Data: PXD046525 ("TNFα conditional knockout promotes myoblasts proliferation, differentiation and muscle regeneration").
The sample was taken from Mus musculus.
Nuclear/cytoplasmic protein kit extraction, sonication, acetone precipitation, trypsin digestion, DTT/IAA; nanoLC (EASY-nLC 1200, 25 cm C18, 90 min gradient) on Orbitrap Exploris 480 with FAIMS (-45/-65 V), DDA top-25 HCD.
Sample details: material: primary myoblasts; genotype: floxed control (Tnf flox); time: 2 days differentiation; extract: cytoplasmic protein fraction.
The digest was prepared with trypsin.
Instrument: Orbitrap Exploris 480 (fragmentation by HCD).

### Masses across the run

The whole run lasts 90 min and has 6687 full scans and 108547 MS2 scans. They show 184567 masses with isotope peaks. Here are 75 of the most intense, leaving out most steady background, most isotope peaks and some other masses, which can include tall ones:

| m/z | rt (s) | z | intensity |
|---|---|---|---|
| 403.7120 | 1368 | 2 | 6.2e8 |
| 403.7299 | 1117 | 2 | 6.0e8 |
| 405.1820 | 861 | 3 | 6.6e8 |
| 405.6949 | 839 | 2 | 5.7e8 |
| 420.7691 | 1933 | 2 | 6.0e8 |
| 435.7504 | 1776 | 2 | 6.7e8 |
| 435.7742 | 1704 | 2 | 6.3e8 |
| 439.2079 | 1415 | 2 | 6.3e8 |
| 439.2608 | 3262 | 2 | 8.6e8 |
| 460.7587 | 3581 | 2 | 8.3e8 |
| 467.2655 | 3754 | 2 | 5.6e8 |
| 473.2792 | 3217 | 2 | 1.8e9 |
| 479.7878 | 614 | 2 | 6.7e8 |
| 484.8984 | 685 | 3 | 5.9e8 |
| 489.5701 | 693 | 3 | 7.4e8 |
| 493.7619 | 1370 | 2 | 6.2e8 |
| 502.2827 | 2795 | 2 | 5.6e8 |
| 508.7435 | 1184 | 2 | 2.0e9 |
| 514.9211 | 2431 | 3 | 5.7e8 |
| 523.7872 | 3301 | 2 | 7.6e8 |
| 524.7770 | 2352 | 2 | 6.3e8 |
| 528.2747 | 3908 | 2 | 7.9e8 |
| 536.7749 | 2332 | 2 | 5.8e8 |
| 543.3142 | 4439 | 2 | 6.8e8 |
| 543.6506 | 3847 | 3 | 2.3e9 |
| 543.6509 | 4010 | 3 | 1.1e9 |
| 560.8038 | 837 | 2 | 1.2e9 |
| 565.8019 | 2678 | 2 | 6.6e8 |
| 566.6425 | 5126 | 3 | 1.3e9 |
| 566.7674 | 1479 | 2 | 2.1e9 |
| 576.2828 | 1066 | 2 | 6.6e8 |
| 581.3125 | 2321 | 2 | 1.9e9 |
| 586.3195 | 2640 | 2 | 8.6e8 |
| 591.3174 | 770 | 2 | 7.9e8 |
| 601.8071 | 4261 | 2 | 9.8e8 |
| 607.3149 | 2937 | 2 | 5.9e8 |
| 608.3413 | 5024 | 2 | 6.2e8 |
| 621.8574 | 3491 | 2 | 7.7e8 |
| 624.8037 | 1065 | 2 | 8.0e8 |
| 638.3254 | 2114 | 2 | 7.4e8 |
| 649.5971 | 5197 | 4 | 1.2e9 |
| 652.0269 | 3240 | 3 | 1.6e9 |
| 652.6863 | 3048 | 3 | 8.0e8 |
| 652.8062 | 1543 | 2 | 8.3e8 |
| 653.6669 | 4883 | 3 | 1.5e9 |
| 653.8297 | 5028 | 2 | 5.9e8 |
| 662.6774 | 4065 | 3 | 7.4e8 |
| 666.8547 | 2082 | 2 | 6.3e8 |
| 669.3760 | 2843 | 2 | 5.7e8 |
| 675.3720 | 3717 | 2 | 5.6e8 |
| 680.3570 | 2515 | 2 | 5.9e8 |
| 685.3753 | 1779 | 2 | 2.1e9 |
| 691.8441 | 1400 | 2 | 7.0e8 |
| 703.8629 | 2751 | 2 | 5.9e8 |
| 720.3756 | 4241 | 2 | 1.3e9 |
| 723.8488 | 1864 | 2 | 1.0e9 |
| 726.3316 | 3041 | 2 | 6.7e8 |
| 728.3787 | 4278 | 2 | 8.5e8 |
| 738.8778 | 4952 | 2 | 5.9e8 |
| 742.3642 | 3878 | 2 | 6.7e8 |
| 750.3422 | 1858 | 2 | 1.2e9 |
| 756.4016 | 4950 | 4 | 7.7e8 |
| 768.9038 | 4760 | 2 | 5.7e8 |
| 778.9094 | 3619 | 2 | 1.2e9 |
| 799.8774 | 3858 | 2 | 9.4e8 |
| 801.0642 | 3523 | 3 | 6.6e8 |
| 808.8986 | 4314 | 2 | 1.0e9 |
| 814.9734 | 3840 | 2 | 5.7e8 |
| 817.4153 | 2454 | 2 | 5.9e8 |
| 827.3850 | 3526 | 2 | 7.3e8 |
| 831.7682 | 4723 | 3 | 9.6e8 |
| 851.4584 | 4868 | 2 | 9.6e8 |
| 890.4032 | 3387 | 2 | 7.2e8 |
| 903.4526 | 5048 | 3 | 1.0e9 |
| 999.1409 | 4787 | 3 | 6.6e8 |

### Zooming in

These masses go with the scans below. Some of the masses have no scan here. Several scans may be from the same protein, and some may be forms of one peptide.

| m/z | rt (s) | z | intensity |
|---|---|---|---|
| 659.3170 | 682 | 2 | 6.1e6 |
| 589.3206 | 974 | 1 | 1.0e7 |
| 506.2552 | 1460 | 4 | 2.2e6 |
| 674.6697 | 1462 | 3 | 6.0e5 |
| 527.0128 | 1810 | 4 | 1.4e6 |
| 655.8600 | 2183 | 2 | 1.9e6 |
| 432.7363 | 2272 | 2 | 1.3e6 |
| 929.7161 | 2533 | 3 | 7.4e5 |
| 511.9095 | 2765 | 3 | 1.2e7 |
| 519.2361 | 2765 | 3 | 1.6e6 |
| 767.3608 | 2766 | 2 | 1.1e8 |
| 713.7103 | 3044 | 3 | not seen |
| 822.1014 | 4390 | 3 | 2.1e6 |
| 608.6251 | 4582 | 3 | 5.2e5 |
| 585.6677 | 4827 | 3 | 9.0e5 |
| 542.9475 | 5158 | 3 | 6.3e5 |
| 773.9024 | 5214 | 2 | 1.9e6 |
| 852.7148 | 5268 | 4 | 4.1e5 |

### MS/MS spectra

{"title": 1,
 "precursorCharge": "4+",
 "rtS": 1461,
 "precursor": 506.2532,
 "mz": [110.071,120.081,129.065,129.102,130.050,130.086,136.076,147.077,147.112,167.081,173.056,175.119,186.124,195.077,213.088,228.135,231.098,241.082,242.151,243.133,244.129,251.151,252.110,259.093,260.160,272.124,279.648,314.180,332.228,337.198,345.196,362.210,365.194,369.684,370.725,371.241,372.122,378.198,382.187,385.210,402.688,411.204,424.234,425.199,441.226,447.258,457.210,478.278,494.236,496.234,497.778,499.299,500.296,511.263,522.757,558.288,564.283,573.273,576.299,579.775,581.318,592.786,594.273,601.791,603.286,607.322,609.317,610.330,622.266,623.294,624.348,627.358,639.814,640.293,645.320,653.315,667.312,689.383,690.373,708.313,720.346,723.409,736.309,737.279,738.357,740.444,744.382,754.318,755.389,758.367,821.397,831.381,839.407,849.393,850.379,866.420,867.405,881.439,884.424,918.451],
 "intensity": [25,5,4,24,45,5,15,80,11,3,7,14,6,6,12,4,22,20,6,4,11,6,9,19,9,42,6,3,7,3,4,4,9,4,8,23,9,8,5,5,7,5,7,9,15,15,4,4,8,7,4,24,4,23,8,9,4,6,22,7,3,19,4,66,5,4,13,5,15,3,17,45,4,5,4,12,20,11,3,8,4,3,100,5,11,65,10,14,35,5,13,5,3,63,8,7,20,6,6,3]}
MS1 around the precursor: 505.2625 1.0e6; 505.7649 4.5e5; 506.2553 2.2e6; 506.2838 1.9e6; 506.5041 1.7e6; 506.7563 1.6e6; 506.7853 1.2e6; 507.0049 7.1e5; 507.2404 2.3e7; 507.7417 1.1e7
Fragment matches: y1 = 147.112, y3 = 332.228, y4 = 447.258, y5 = 576.299, y6 = 689.383, y6++ = 345.196, y11++ = 639.814, b6 = 645.320, b7 = 744.382, b8 = 881.439, b8++ = 441.226, b9++ = 522.757, b10++ = 573.273, b11++ = 601.791, b12++ = 667.312, y1-H2O = 129.102, y1-NH3 = 130.086, y5-H2O = 558.288, y5-H2O++ = 279.648, b10-H2O++ = 564.283, b11-H2O++ = 592.786, immonium H = 110.071, immonium Y = 136.076
Plausible peptides:
  RGQTCVVHYTGMLEDGKK (confidence 0.99)

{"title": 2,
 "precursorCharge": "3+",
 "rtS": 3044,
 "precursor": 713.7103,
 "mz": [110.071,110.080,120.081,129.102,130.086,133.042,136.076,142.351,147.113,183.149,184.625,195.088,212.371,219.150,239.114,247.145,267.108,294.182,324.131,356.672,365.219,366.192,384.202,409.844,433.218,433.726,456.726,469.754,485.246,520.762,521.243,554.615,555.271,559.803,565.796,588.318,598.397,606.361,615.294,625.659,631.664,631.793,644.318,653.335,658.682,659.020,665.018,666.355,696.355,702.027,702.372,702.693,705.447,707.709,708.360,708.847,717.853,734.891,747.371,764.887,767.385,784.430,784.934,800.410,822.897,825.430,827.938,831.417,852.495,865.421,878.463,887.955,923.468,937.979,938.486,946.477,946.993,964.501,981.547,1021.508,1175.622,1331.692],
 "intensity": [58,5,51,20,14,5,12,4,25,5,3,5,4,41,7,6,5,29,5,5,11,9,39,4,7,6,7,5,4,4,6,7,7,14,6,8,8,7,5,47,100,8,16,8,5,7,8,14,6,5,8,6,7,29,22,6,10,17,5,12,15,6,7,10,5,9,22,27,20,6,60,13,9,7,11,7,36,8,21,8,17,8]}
Fragment matches: y1 = 147.113, y2 = 294.182, y3 = 365.219, y5 = 606.361, y7 = 852.495, y8 = 981.547, y9++ = 559.803, y10 = 1175.622, y10++ = 588.318, y12 = 1331.692, y12++ = 666.355, y13++ = 734.891, y14++ = 784.430, y15++ = 827.938, y16++ = 878.463, y17++ = 946.993, y17+++ = 631.664, b2 = 247.145, b3 = 384.202, b4 = 485.246, b8 = 865.421, b8++ = 433.218, b9 = 964.501, b10 = 1021.508, b12++ = 644.318, b13++ = 717.853, b14++ = 767.385, b15++ = 831.417, b16++ = 887.955, b17++ = 923.468, y1-H2O = 129.102, y1-NH3 = 130.086, y17-H2O++ = 937.979, y17-NH3++ = 938.486, b3-H2O = 366.192, b6-H2O = 653.335, b9-H2O = 946.477, b13-H2O++ = 708.847, b15-NH3++ = 822.897, a2 = 219.150, precursor-H2O+++ = 707.709, internal-HG = 195.088, internal-HT = 239.114, internal-HE = 267.108, internal-GHE = 324.131, immonium H = 110.071, immonium F = 120.081, y14++ isotope = 784.934
Plausible peptides:
  FVHTSVHGVGHEFVQLAFK (confidence 0.99)

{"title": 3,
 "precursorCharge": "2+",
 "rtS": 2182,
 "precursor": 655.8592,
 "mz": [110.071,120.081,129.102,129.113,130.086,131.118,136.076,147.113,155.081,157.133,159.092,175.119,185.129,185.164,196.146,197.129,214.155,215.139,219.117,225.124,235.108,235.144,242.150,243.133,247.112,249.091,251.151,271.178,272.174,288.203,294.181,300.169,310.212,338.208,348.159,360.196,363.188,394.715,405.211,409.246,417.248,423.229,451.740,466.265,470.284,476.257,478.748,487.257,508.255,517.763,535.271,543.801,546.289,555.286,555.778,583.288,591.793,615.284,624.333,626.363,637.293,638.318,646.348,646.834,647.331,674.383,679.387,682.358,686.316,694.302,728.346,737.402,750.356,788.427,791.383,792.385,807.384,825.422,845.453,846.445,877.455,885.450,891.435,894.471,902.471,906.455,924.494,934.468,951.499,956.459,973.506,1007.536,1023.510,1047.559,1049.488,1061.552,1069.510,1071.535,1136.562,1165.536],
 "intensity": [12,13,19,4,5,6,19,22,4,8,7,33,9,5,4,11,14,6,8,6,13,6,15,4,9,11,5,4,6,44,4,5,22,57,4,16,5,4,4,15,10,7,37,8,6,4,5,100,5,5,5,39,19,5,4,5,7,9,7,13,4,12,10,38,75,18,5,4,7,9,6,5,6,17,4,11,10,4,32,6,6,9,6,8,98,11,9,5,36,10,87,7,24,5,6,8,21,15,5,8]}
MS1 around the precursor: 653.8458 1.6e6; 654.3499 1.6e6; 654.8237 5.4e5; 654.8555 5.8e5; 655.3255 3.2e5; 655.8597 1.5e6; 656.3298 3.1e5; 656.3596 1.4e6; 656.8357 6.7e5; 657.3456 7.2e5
Fragment matches: y1 = 175.119, y2 = 288.203, y3 = 417.248, y4 = 546.289, y5 = 674.383, y6 = 788.427, y6++ = 394.715, y7 = 845.453, y7++ = 423.229, y8 = 902.471, y8++ = 451.740, y9 = 973.506, y9++ = 487.257, y10++ = 543.801, b2 = 225.124, b3 = 338.208, b4 = 409.246, b5 = 466.265, b9 = 894.471, b10 = 1023.510, y2-NH3 = 271.178, y8-NH3 = 885.450, y9-NH3++ = 478.748, a2 = 197.129, a3 = 310.212, internal-IA-CO = 157.133, internal-IA = 185.129, internal-EL-CO = 215.139, internal-IAG = 242.150, internal-EL = 243.133, internal-GNK = 300.169, immonium R = 129.113
Plausible peptides:
  (pyro)-QLIAGGNKEELR (confidence 0.99)

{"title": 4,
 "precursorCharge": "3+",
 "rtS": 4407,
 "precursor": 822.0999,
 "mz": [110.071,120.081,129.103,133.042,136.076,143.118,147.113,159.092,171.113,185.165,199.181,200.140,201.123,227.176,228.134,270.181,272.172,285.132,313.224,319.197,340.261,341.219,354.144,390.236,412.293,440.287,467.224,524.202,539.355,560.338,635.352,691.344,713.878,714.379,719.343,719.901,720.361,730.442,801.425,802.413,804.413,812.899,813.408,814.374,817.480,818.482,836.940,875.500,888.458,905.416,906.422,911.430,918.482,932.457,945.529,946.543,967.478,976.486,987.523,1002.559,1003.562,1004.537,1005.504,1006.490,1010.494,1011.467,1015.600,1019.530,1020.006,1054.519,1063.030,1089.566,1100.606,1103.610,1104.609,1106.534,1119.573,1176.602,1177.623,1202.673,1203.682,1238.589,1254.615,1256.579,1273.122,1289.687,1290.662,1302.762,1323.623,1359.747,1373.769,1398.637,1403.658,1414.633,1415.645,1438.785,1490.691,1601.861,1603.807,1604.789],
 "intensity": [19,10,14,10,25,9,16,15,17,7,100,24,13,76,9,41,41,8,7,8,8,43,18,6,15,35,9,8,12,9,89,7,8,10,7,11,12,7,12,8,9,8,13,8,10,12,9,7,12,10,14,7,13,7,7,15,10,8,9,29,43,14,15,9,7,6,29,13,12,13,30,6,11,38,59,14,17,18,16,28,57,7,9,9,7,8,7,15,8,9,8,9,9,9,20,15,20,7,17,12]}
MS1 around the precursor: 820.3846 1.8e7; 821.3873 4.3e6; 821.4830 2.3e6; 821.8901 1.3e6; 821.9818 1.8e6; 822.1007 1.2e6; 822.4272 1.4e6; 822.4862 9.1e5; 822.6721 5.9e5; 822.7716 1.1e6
Fragment matches: y6 = 635.352, y10 = 1015.600, y15 = 1438.785, y15++ = 719.901, y16 = 1601.861, y16++ = 801.425, y17++ = 836.940, y18++ = 918.482, y20++ = 1019.530, y21++ = 1063.030, y22++ = 1119.573, b2 = 227.176, b3 = 340.261, b16 = 1603.807, y7-H2O = 730.442, y20-H2O++ = 1010.494, a2 = 199.181, immonium H = 110.071, immonium Y = 136.076
Plausible peptides:
  LIISSDYAYGATGHPGIIPPHATL (confidence 0.90)

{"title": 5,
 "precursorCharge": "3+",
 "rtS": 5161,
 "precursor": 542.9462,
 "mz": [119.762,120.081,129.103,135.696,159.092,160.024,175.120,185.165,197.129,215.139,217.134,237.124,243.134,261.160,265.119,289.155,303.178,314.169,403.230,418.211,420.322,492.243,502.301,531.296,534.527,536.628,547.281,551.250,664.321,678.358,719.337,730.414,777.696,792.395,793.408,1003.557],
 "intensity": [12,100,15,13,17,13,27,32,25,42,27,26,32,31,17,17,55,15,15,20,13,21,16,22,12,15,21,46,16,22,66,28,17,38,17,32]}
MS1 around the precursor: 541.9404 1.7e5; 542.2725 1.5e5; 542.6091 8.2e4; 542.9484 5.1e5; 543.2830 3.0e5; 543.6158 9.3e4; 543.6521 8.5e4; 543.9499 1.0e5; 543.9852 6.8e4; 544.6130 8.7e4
Fragment matches: y1 = 175.120, y2 = 303.178, y3 = 418.211, y4 = 531.296, y5 = 678.358, y6 = 792.395, b2 = 265.119, b4 = 492.243, b6-NH3 = 719.337, a2 = 237.124, internal-FL = 261.160, immonium F = 120.081
Plausible peptides:
  TYINPFVNFLDQR (confidence 0.99)

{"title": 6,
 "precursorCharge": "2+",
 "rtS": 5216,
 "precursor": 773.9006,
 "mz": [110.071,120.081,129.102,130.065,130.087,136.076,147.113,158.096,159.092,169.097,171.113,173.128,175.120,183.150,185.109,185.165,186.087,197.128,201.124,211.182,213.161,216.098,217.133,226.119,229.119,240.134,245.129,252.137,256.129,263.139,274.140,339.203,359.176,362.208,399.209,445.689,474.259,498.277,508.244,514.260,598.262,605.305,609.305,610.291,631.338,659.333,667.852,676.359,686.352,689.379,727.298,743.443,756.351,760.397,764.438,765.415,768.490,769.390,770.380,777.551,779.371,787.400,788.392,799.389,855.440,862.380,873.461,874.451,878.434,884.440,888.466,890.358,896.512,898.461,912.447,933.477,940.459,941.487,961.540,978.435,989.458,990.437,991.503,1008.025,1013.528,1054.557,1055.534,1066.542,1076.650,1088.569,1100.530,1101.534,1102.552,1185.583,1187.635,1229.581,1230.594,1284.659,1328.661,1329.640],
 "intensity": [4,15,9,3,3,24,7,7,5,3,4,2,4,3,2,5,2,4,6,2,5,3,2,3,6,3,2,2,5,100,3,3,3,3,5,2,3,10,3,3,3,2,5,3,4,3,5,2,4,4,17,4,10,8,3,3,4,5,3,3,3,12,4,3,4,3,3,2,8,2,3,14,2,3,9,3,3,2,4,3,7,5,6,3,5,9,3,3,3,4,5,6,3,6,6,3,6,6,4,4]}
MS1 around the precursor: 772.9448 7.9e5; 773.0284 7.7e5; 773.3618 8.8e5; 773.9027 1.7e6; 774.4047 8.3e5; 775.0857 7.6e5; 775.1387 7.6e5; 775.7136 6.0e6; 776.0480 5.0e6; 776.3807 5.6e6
Fragment matches: y2 = 263.139, y3 = 362.208, y7 = 760.397, y8 = 888.466, b3 = 274.140, b5 = 474.259, b7 = 659.333, b8 = 787.400, b9 = 884.440, b10 = 941.487, b11 = 1054.557, b12 = 1185.583, b13 = 1284.659, y2-H2O = 245.129, b3-H2O = 256.129, b8-H2O = 769.390, b8-NH3 = 770.380, a7 = 631.338, internal-PGLM = 399.209, internal-PGLMV = 498.277, immonium F = 120.081
Plausible peptides:
  SSVLSGQQPGLMVPF (confidence 0.99)

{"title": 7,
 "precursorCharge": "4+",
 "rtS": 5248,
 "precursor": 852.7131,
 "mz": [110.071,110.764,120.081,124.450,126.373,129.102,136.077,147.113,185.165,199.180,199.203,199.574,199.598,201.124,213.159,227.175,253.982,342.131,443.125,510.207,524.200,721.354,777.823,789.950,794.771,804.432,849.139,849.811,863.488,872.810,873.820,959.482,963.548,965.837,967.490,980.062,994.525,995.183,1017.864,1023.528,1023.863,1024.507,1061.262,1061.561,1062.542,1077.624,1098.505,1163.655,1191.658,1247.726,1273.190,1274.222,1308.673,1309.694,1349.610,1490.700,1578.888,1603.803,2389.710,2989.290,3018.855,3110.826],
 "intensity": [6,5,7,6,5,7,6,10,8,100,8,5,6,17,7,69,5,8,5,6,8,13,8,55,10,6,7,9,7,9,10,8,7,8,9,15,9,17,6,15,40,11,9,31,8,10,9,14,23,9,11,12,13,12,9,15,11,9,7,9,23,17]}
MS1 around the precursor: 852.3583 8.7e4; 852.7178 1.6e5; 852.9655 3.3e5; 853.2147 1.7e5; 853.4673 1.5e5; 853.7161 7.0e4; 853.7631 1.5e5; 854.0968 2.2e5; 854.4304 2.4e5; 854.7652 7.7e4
Against scan 4, the neutral mass is about 943.55 Da heavier. Shared peaks include scan 4's b2. Shifted by that mass, divided by the ion's charge: that scan's y6 to 1578.888 (y14 here), y15++ to 1191.658 (y23++ here).
Fragment matches: y1 = 147.113, y7 = 863.488, y11 = 1247.726, y14 = 1578.888, y14++ = 789.950, y18++ = 980.062, y23++ = 1191.658, y23+++ = 794.771, y24+++ = 849.139, y25+++ = 872.810, y28+++ = 994.525, y29+++ = 1023.528, b2 = 227.175, b25++ = 1273.190, y1-H2O = 129.102, a2 = 199.180, internal-LV-CO = 185.165, internal-IS = 201.124, internal-LV = 213.159, immonium H = 110.071, immonium F = 120.081, immonium Y = 136.077, y29+++ isotope = 1023.863
Plausible peptides:
  LIISSDYAYGATGHPGIIPPHATLVFDVELLK (confidence 0.90)

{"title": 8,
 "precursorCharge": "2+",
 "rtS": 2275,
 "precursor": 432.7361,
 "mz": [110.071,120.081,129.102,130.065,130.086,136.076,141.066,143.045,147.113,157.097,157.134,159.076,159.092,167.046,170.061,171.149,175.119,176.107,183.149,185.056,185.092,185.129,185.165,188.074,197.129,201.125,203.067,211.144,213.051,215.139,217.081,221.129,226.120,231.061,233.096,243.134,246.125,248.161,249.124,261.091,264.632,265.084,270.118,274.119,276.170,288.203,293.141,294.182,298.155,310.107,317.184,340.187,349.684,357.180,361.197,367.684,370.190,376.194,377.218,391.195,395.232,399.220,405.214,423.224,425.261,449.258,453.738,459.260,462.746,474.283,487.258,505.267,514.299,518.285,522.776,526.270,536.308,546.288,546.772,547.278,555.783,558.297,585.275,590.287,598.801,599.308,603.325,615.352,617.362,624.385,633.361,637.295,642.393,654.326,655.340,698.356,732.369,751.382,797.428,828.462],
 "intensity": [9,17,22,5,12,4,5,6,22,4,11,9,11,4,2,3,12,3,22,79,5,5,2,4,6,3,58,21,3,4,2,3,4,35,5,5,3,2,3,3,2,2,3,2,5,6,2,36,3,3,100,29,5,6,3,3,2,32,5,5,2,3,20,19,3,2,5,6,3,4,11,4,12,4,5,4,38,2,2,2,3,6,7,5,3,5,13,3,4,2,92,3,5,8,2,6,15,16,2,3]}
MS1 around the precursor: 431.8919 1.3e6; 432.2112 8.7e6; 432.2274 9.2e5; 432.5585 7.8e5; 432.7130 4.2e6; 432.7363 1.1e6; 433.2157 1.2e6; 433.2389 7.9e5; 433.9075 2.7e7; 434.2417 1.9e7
Fragment matches: y1 = 147.113, y2 = 248.161, y3 = 395.232, y4 = 526.270, y5 = 654.326, y6 = 751.382, y6++ = 376.194, b2 = 211.144, y1-H2O = 129.102, y1-NH3 = 130.086, y3-H2O = 377.218, y6-NH3++ = 367.684, a2 = 183.149, immonium F = 120.081
Plausible peptides:
  LPQMFTK (confidence 0.99)

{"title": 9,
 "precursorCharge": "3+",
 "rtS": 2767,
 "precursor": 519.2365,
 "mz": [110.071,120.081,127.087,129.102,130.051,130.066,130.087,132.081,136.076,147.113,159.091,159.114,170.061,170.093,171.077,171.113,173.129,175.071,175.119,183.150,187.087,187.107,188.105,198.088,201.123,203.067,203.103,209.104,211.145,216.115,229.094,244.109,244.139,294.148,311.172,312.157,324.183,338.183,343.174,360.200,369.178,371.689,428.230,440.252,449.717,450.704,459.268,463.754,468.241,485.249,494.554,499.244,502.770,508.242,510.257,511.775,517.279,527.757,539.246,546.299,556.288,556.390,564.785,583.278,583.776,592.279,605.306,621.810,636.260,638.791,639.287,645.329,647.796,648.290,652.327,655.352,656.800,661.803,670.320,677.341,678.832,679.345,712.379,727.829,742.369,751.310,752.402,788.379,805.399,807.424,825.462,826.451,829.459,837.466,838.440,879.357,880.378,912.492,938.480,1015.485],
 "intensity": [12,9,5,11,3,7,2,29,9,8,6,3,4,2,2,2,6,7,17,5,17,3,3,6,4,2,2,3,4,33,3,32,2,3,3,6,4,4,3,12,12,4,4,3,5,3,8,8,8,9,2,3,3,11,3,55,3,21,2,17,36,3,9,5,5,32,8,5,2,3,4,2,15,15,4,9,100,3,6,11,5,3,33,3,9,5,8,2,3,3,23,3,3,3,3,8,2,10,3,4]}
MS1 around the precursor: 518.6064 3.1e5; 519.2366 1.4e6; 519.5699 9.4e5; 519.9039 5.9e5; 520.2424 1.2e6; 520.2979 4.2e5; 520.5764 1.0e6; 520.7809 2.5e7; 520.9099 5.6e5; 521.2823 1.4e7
Fragment matches: no ion series assigned
Plausible peptides: unidentified

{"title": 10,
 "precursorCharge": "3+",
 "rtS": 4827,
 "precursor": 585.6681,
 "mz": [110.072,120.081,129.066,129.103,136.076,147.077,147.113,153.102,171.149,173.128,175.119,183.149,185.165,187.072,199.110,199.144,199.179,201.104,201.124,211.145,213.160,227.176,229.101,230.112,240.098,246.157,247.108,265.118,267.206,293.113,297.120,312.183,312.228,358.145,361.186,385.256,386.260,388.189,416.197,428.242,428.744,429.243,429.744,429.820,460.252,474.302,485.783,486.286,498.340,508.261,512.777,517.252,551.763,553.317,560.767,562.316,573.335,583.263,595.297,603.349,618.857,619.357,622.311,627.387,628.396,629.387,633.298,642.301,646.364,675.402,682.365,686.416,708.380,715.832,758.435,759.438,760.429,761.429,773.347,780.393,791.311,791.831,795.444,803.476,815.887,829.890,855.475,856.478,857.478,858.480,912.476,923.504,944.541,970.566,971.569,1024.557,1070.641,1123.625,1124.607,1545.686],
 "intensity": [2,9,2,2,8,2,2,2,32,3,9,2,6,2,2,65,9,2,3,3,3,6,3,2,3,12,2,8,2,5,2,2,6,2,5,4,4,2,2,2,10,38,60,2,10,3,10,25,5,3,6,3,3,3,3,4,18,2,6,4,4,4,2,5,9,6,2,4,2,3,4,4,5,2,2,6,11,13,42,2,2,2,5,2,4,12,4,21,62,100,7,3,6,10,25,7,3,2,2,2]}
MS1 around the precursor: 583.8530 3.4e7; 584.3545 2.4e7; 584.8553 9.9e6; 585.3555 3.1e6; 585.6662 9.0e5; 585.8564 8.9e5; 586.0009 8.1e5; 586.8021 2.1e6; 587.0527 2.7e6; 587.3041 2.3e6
Fragment matches: y1 = 175.119, y2 = 312.183, y4 = 553.317, y5 = 682.365, y6 = 795.444, y7 = 923.504, y8 = 1024.557, y8++ = 512.777, y9 = 1123.625, y9++ = 562.316, y10++ = 618.857, y11++ = 675.402, b2 = 293.113, b3-H2O = 388.189, a2 = 265.118, immonium H = 110.072, immonium Y = 136.076, y10++ isotope = 619.357
Plausible peptides:
  EYLILVTQLEQLHR (confidence 0.90)

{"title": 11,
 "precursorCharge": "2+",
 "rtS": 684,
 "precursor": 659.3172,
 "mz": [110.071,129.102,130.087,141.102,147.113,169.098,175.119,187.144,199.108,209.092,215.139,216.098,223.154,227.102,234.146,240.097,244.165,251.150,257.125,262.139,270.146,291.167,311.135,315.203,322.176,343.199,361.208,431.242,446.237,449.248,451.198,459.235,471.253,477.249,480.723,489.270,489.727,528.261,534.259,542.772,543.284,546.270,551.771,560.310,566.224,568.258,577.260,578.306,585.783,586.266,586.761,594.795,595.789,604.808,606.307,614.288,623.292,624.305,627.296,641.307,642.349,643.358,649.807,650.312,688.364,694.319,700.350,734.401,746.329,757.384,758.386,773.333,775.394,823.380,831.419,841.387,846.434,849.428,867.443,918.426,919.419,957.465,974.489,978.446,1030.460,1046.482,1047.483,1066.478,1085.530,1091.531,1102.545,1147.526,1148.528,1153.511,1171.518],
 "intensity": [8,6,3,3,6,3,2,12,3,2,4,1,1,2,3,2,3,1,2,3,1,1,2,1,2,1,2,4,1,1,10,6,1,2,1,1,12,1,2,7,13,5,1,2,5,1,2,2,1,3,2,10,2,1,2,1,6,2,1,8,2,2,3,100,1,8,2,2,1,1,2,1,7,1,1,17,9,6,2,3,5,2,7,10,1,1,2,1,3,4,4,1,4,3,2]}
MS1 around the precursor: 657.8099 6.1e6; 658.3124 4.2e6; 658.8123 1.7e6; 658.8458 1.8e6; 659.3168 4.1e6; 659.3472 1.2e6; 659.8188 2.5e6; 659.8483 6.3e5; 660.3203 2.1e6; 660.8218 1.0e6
Fragment matches: y1 = 147.113, y2 = 234.146, y3 = 291.167, y4 = 451.198, y5 = 566.224, y6 = 694.319, y7 = 841.387, y8 = 978.446, y8++ = 489.727, y9 = 1091.531, y9++ = 546.270, y10++ = 594.795, b2 = 227.102, b4 = 477.249, b7 = 867.443, b10 = 1171.518, b10++ = 586.266, y1-H2O = 129.102, y1-NH3 = 130.087, y7-H2O = 823.380, y8-H2O++ = 480.723, b2-H2O = 209.092, b3-H2O = 322.176, b4-H2O = 459.235, b5-H2O = 606.307, b6-H2O = 734.401, b7-H2O = 849.428, b9-H2O = 1066.478, b10-H2O = 1153.511, b10-H2O++ = 577.260, a2 = 199.108, a4 = 449.248, precursor-H2O++ = 650.312, internal-LH-CO = 223.154, internal-LH = 251.150, internal-HFKD = 528.261, immonium H = 110.071
Plausible peptides:
  EPLHFKDC(cam)GSK (confidence 0.99)

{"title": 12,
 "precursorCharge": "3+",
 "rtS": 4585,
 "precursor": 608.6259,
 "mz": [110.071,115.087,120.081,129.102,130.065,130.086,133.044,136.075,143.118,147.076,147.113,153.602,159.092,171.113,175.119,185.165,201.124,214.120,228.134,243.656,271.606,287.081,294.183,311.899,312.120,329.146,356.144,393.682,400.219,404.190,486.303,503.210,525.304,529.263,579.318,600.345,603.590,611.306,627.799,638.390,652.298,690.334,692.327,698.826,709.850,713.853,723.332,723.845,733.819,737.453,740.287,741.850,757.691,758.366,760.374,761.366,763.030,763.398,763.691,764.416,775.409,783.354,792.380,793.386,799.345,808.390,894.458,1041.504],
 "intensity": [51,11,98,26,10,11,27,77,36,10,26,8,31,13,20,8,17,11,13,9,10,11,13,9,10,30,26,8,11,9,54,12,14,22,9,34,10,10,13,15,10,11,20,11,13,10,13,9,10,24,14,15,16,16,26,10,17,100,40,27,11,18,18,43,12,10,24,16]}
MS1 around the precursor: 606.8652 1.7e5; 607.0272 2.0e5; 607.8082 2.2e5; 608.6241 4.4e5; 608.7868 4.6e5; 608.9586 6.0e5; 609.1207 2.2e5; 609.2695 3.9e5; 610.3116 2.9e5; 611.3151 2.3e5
Fragment matches: y1 = 175.119, y4 = 486.303, y4++ = 243.656, y5 = 600.345, y6 = 763.398, y7 = 894.458, y8 = 1041.504, y11++ = 698.826, b2 = 214.120, b3 = 329.146, b7 = 783.354, b3-NH3 = 312.120, internal-PEE = 356.144, internal-PEEF = 503.210, immonium F = 120.081, immonium Y = 136.075
Plausible peptides:
  VNDVPEEFMYNPLTR (confidence 0.99)

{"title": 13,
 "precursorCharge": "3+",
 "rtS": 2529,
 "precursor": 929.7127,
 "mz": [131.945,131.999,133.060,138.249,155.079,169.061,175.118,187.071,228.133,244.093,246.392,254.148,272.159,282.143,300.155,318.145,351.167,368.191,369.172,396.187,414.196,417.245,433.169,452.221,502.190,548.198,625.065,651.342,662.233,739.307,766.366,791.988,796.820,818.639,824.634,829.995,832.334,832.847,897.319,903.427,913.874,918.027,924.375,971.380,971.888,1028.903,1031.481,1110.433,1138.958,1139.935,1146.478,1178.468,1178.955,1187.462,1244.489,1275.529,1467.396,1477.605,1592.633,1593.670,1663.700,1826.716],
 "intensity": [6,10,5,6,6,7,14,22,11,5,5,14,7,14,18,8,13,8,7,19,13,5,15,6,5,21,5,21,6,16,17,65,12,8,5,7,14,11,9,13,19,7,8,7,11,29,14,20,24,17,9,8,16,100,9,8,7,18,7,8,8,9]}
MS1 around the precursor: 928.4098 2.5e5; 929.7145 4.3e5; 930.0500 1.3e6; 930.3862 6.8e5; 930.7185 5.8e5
Fragment matches: y1 = 175.118, y3 = 417.245, y5 = 651.342, y6 = 766.366, y7 = 903.427, y7++ = 452.221, y8 = 1031.481, y10 = 1275.529, y12 = 1477.605, y12++ = 739.307, y13 = 1592.633, y13++ = 796.820, y14 = 1663.700, y14++ = 832.334, y15 = 1826.716, y15++ = 913.874, y16++ = 971.380, y17++ = 1028.903, y18++ = 1110.433, y19++ = 1138.958, y20++ = 1187.462, y21++ = 1244.489, y21+++ = 829.995, b2 = 187.071, b3 = 300.155, b4 = 414.196, y20-NH3++ = 1178.955, b2-H2O = 169.061, b3-H2O = 282.143, b4-H2O = 396.187, b11-NH3 = 1178.468, a3 = 272.159, internal-PG = 155.079, internal-IN = 228.133, internal-DQ = 244.093, internal-PGY = 318.145, internal-PGYD = 433.169, internal-PGYDD = 548.198, y16++ isotope = 971.888
Plausible peptides:
  EGINPGYDDYADSDEDQHDAYLER (confidence 0.99)

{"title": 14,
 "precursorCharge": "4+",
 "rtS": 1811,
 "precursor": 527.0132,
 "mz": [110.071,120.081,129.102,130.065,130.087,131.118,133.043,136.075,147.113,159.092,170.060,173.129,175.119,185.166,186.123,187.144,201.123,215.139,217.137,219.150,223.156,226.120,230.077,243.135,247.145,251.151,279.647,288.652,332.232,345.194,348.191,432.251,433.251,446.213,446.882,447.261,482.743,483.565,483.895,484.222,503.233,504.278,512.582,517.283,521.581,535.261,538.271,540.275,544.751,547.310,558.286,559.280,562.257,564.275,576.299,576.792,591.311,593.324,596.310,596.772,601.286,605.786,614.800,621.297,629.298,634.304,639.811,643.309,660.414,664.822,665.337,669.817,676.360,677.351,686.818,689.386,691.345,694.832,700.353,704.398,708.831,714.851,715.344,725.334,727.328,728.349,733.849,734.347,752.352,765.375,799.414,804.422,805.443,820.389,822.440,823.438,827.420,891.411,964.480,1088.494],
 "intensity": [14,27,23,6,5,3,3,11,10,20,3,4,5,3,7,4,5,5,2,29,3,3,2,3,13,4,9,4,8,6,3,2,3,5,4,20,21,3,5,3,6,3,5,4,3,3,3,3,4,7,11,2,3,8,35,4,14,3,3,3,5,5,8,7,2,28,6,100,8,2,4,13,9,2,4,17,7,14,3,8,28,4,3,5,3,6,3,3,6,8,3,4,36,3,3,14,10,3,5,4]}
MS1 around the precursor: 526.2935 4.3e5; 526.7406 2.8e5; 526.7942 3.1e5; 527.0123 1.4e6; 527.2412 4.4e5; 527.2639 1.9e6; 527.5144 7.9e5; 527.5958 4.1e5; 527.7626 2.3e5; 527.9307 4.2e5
Compared with scan 1, the neutral mass is about 83.04 Da heavier. The peaks in common include that scan's y1, y3, y4, y5, y6, y6++ and y11++. Shifted by that mass, divided by the ion's charge: scan 1's b6 to 728.349, b7 to 827.420, b8 to 964.480, b8++ to 482.743, b9++ to 564.275.
Fragment matches: y1 = 147.113, y3 = 332.232, y4 = 447.261, y5 = 576.299, y5++ = 288.652, y6 = 689.386, y6++ = 345.194, y11++ = 639.811, b6 = 728.349, b7 = 827.420, b8 = 964.480, b8++ = 482.743, b9++ = 564.275, b10++ = 614.800, b11++ = 643.309, b12++ = 708.831, b13++ = 765.375, y1-H2O = 129.102, y1-NH3 = 130.087, y5-H2O = 558.286, y5-NH3 = 559.280, y5-H2O++ = 279.647, b4-H2O++ = 226.120, b10-H2O++ = 605.786, b11-H2O++ = 634.304, a6 = 700.353, internal-GK = 186.123, internal-LE-CO = 215.139, internal-LE = 243.135, immonium H = 110.071, immonium C(cam) = 133.043, immonium Y = 136.075
Plausible peptides:
  (+26)-RGQTC(cam)VVHYTGMLEDGKK (confidence 0.60)

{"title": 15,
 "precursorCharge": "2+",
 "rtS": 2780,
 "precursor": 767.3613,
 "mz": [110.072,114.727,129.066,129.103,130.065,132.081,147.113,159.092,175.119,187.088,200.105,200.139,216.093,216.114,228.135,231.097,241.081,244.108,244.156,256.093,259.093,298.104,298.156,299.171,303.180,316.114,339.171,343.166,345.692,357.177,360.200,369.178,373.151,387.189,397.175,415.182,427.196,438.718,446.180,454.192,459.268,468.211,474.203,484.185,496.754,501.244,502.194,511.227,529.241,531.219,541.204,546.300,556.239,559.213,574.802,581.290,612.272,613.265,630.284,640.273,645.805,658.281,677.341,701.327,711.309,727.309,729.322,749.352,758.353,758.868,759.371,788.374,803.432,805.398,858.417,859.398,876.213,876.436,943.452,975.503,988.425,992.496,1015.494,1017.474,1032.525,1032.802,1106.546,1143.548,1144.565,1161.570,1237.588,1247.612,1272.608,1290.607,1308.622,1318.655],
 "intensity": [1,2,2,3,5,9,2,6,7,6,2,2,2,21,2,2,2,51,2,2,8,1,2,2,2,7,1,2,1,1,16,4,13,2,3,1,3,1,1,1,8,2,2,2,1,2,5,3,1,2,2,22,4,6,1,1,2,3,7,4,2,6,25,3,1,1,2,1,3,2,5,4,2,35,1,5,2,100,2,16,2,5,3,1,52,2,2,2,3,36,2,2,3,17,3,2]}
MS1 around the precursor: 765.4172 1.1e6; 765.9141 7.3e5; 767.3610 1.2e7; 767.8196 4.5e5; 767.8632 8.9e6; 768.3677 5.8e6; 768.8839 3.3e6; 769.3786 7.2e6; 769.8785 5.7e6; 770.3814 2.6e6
Fragment matches: y1 = 175.119, y2 = 303.180, y3 = 360.200, y4 = 459.268, y5 = 546.300, y6 = 677.341, y7 = 805.398, y8 = 876.436, y8++ = 438.718, y9 = 975.503, y10 = 1032.525, y11 = 1161.570, y11++ = 581.290, y12 = 1290.607, y12++ = 645.805, b2 = 244.108, b3 = 373.151, b4 = 502.194, b5 = 559.213, b6 = 658.281, b7 = 729.322, b9 = 988.425, y7-NH3 = 788.374, y10-NH3 = 1015.494, y11-H2O = 1143.548, y12-H2O = 1272.608, b4-H2O = 484.185, b5-H2O = 541.204, b6-H2O = 640.273, b7-H2O = 711.309, a2 = 216.114, a4 = 474.203, a5 = 531.219, a6 = 630.284, a7 = 701.327, precursor-H2O++ = 758.353, internal-AQ = 200.105, internal-GVA = 228.135, internal-EE-CO = 231.097, internal-EE-H2O = 241.081, internal-EE = 259.093, internal-EEG-H2O = 298.104, internal-VAQ = 299.171, internal-EEG = 316.114, internal-EGVA = 357.177, internal-EEGV = 415.182, immonium W = 159.092
Plausible peptides:
  GWEEGVAQMSVGQR (confidence 0.99)

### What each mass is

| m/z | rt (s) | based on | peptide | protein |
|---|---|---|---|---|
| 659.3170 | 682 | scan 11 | EPLHFKDC(cam)GSK | Npc2 |
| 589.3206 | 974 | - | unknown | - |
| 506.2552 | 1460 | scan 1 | RGQTCVVHYTGMLEDGKK | Fkbp1a |
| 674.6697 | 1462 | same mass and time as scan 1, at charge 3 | RGQTCVVHYTGMLEDGKK | Fkbp1a |
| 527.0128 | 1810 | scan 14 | (+26)-RGQTC(cam)VVHYTGMLEDGKK (uncertain) | Fkbp1a, if the peptide is right |
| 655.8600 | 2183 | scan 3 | (pyro)-QLIAGGNKEELR | Pgm2 |
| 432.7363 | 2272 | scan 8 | LPQMFTK | Sec24a |
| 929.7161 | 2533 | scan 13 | EGINPGYDDYADSDEDQHDAYLER | Ssrp1 |
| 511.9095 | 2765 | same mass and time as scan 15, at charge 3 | GWEEGVAQMSVGQR | Fkbp1a |
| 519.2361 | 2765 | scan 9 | unknown | - |
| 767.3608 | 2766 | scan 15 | GWEEGVAQMSVGQR | Fkbp1a |
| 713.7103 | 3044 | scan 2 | FVHTSVHGVGHEFVQLAFK | Pgm2 |
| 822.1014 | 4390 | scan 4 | LIISSDYAYGATGHPGIIPPHATL | Fkbp1a |
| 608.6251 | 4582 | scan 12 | VNDVPEEFMYNPLTR | Sec24a |
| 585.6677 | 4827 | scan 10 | EYLILVTQLEQLHR | Tubgcp2 |
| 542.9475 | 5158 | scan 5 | TYINPFVNFLDQR | Sec24a |
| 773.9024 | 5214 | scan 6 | SSVLSGQQPGLMVPF | Sec24a |
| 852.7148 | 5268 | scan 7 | LIISSDYAYGATGHPGIIPPHATLVFDVELLK | Fkbp1a |

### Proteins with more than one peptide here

- Scans 1, 4, 7 and 15: 4 peptides of Peptidyl-prolyl cis-trans isomerase FKBP1A (Fkbp1a, P26883). These scans cover residues 19-36, 59-72 and 75-106 of its 108 residues. Scan 14 may belong here too.
- Scans 2 and 3: 2 peptides of Phosphopentomutase (Pgm2, Q7TSV4). These scans cover residues 45-56 and 258-276 of its 620 residues.
- Scans 5, 6, 8 and 12: 4 peptides of Protein transport protein Sec24A (Sec24a, Q3U2P1). These scans cover residues 433-445, 455-469, 599-605 and 877-891 of its 1090 residues.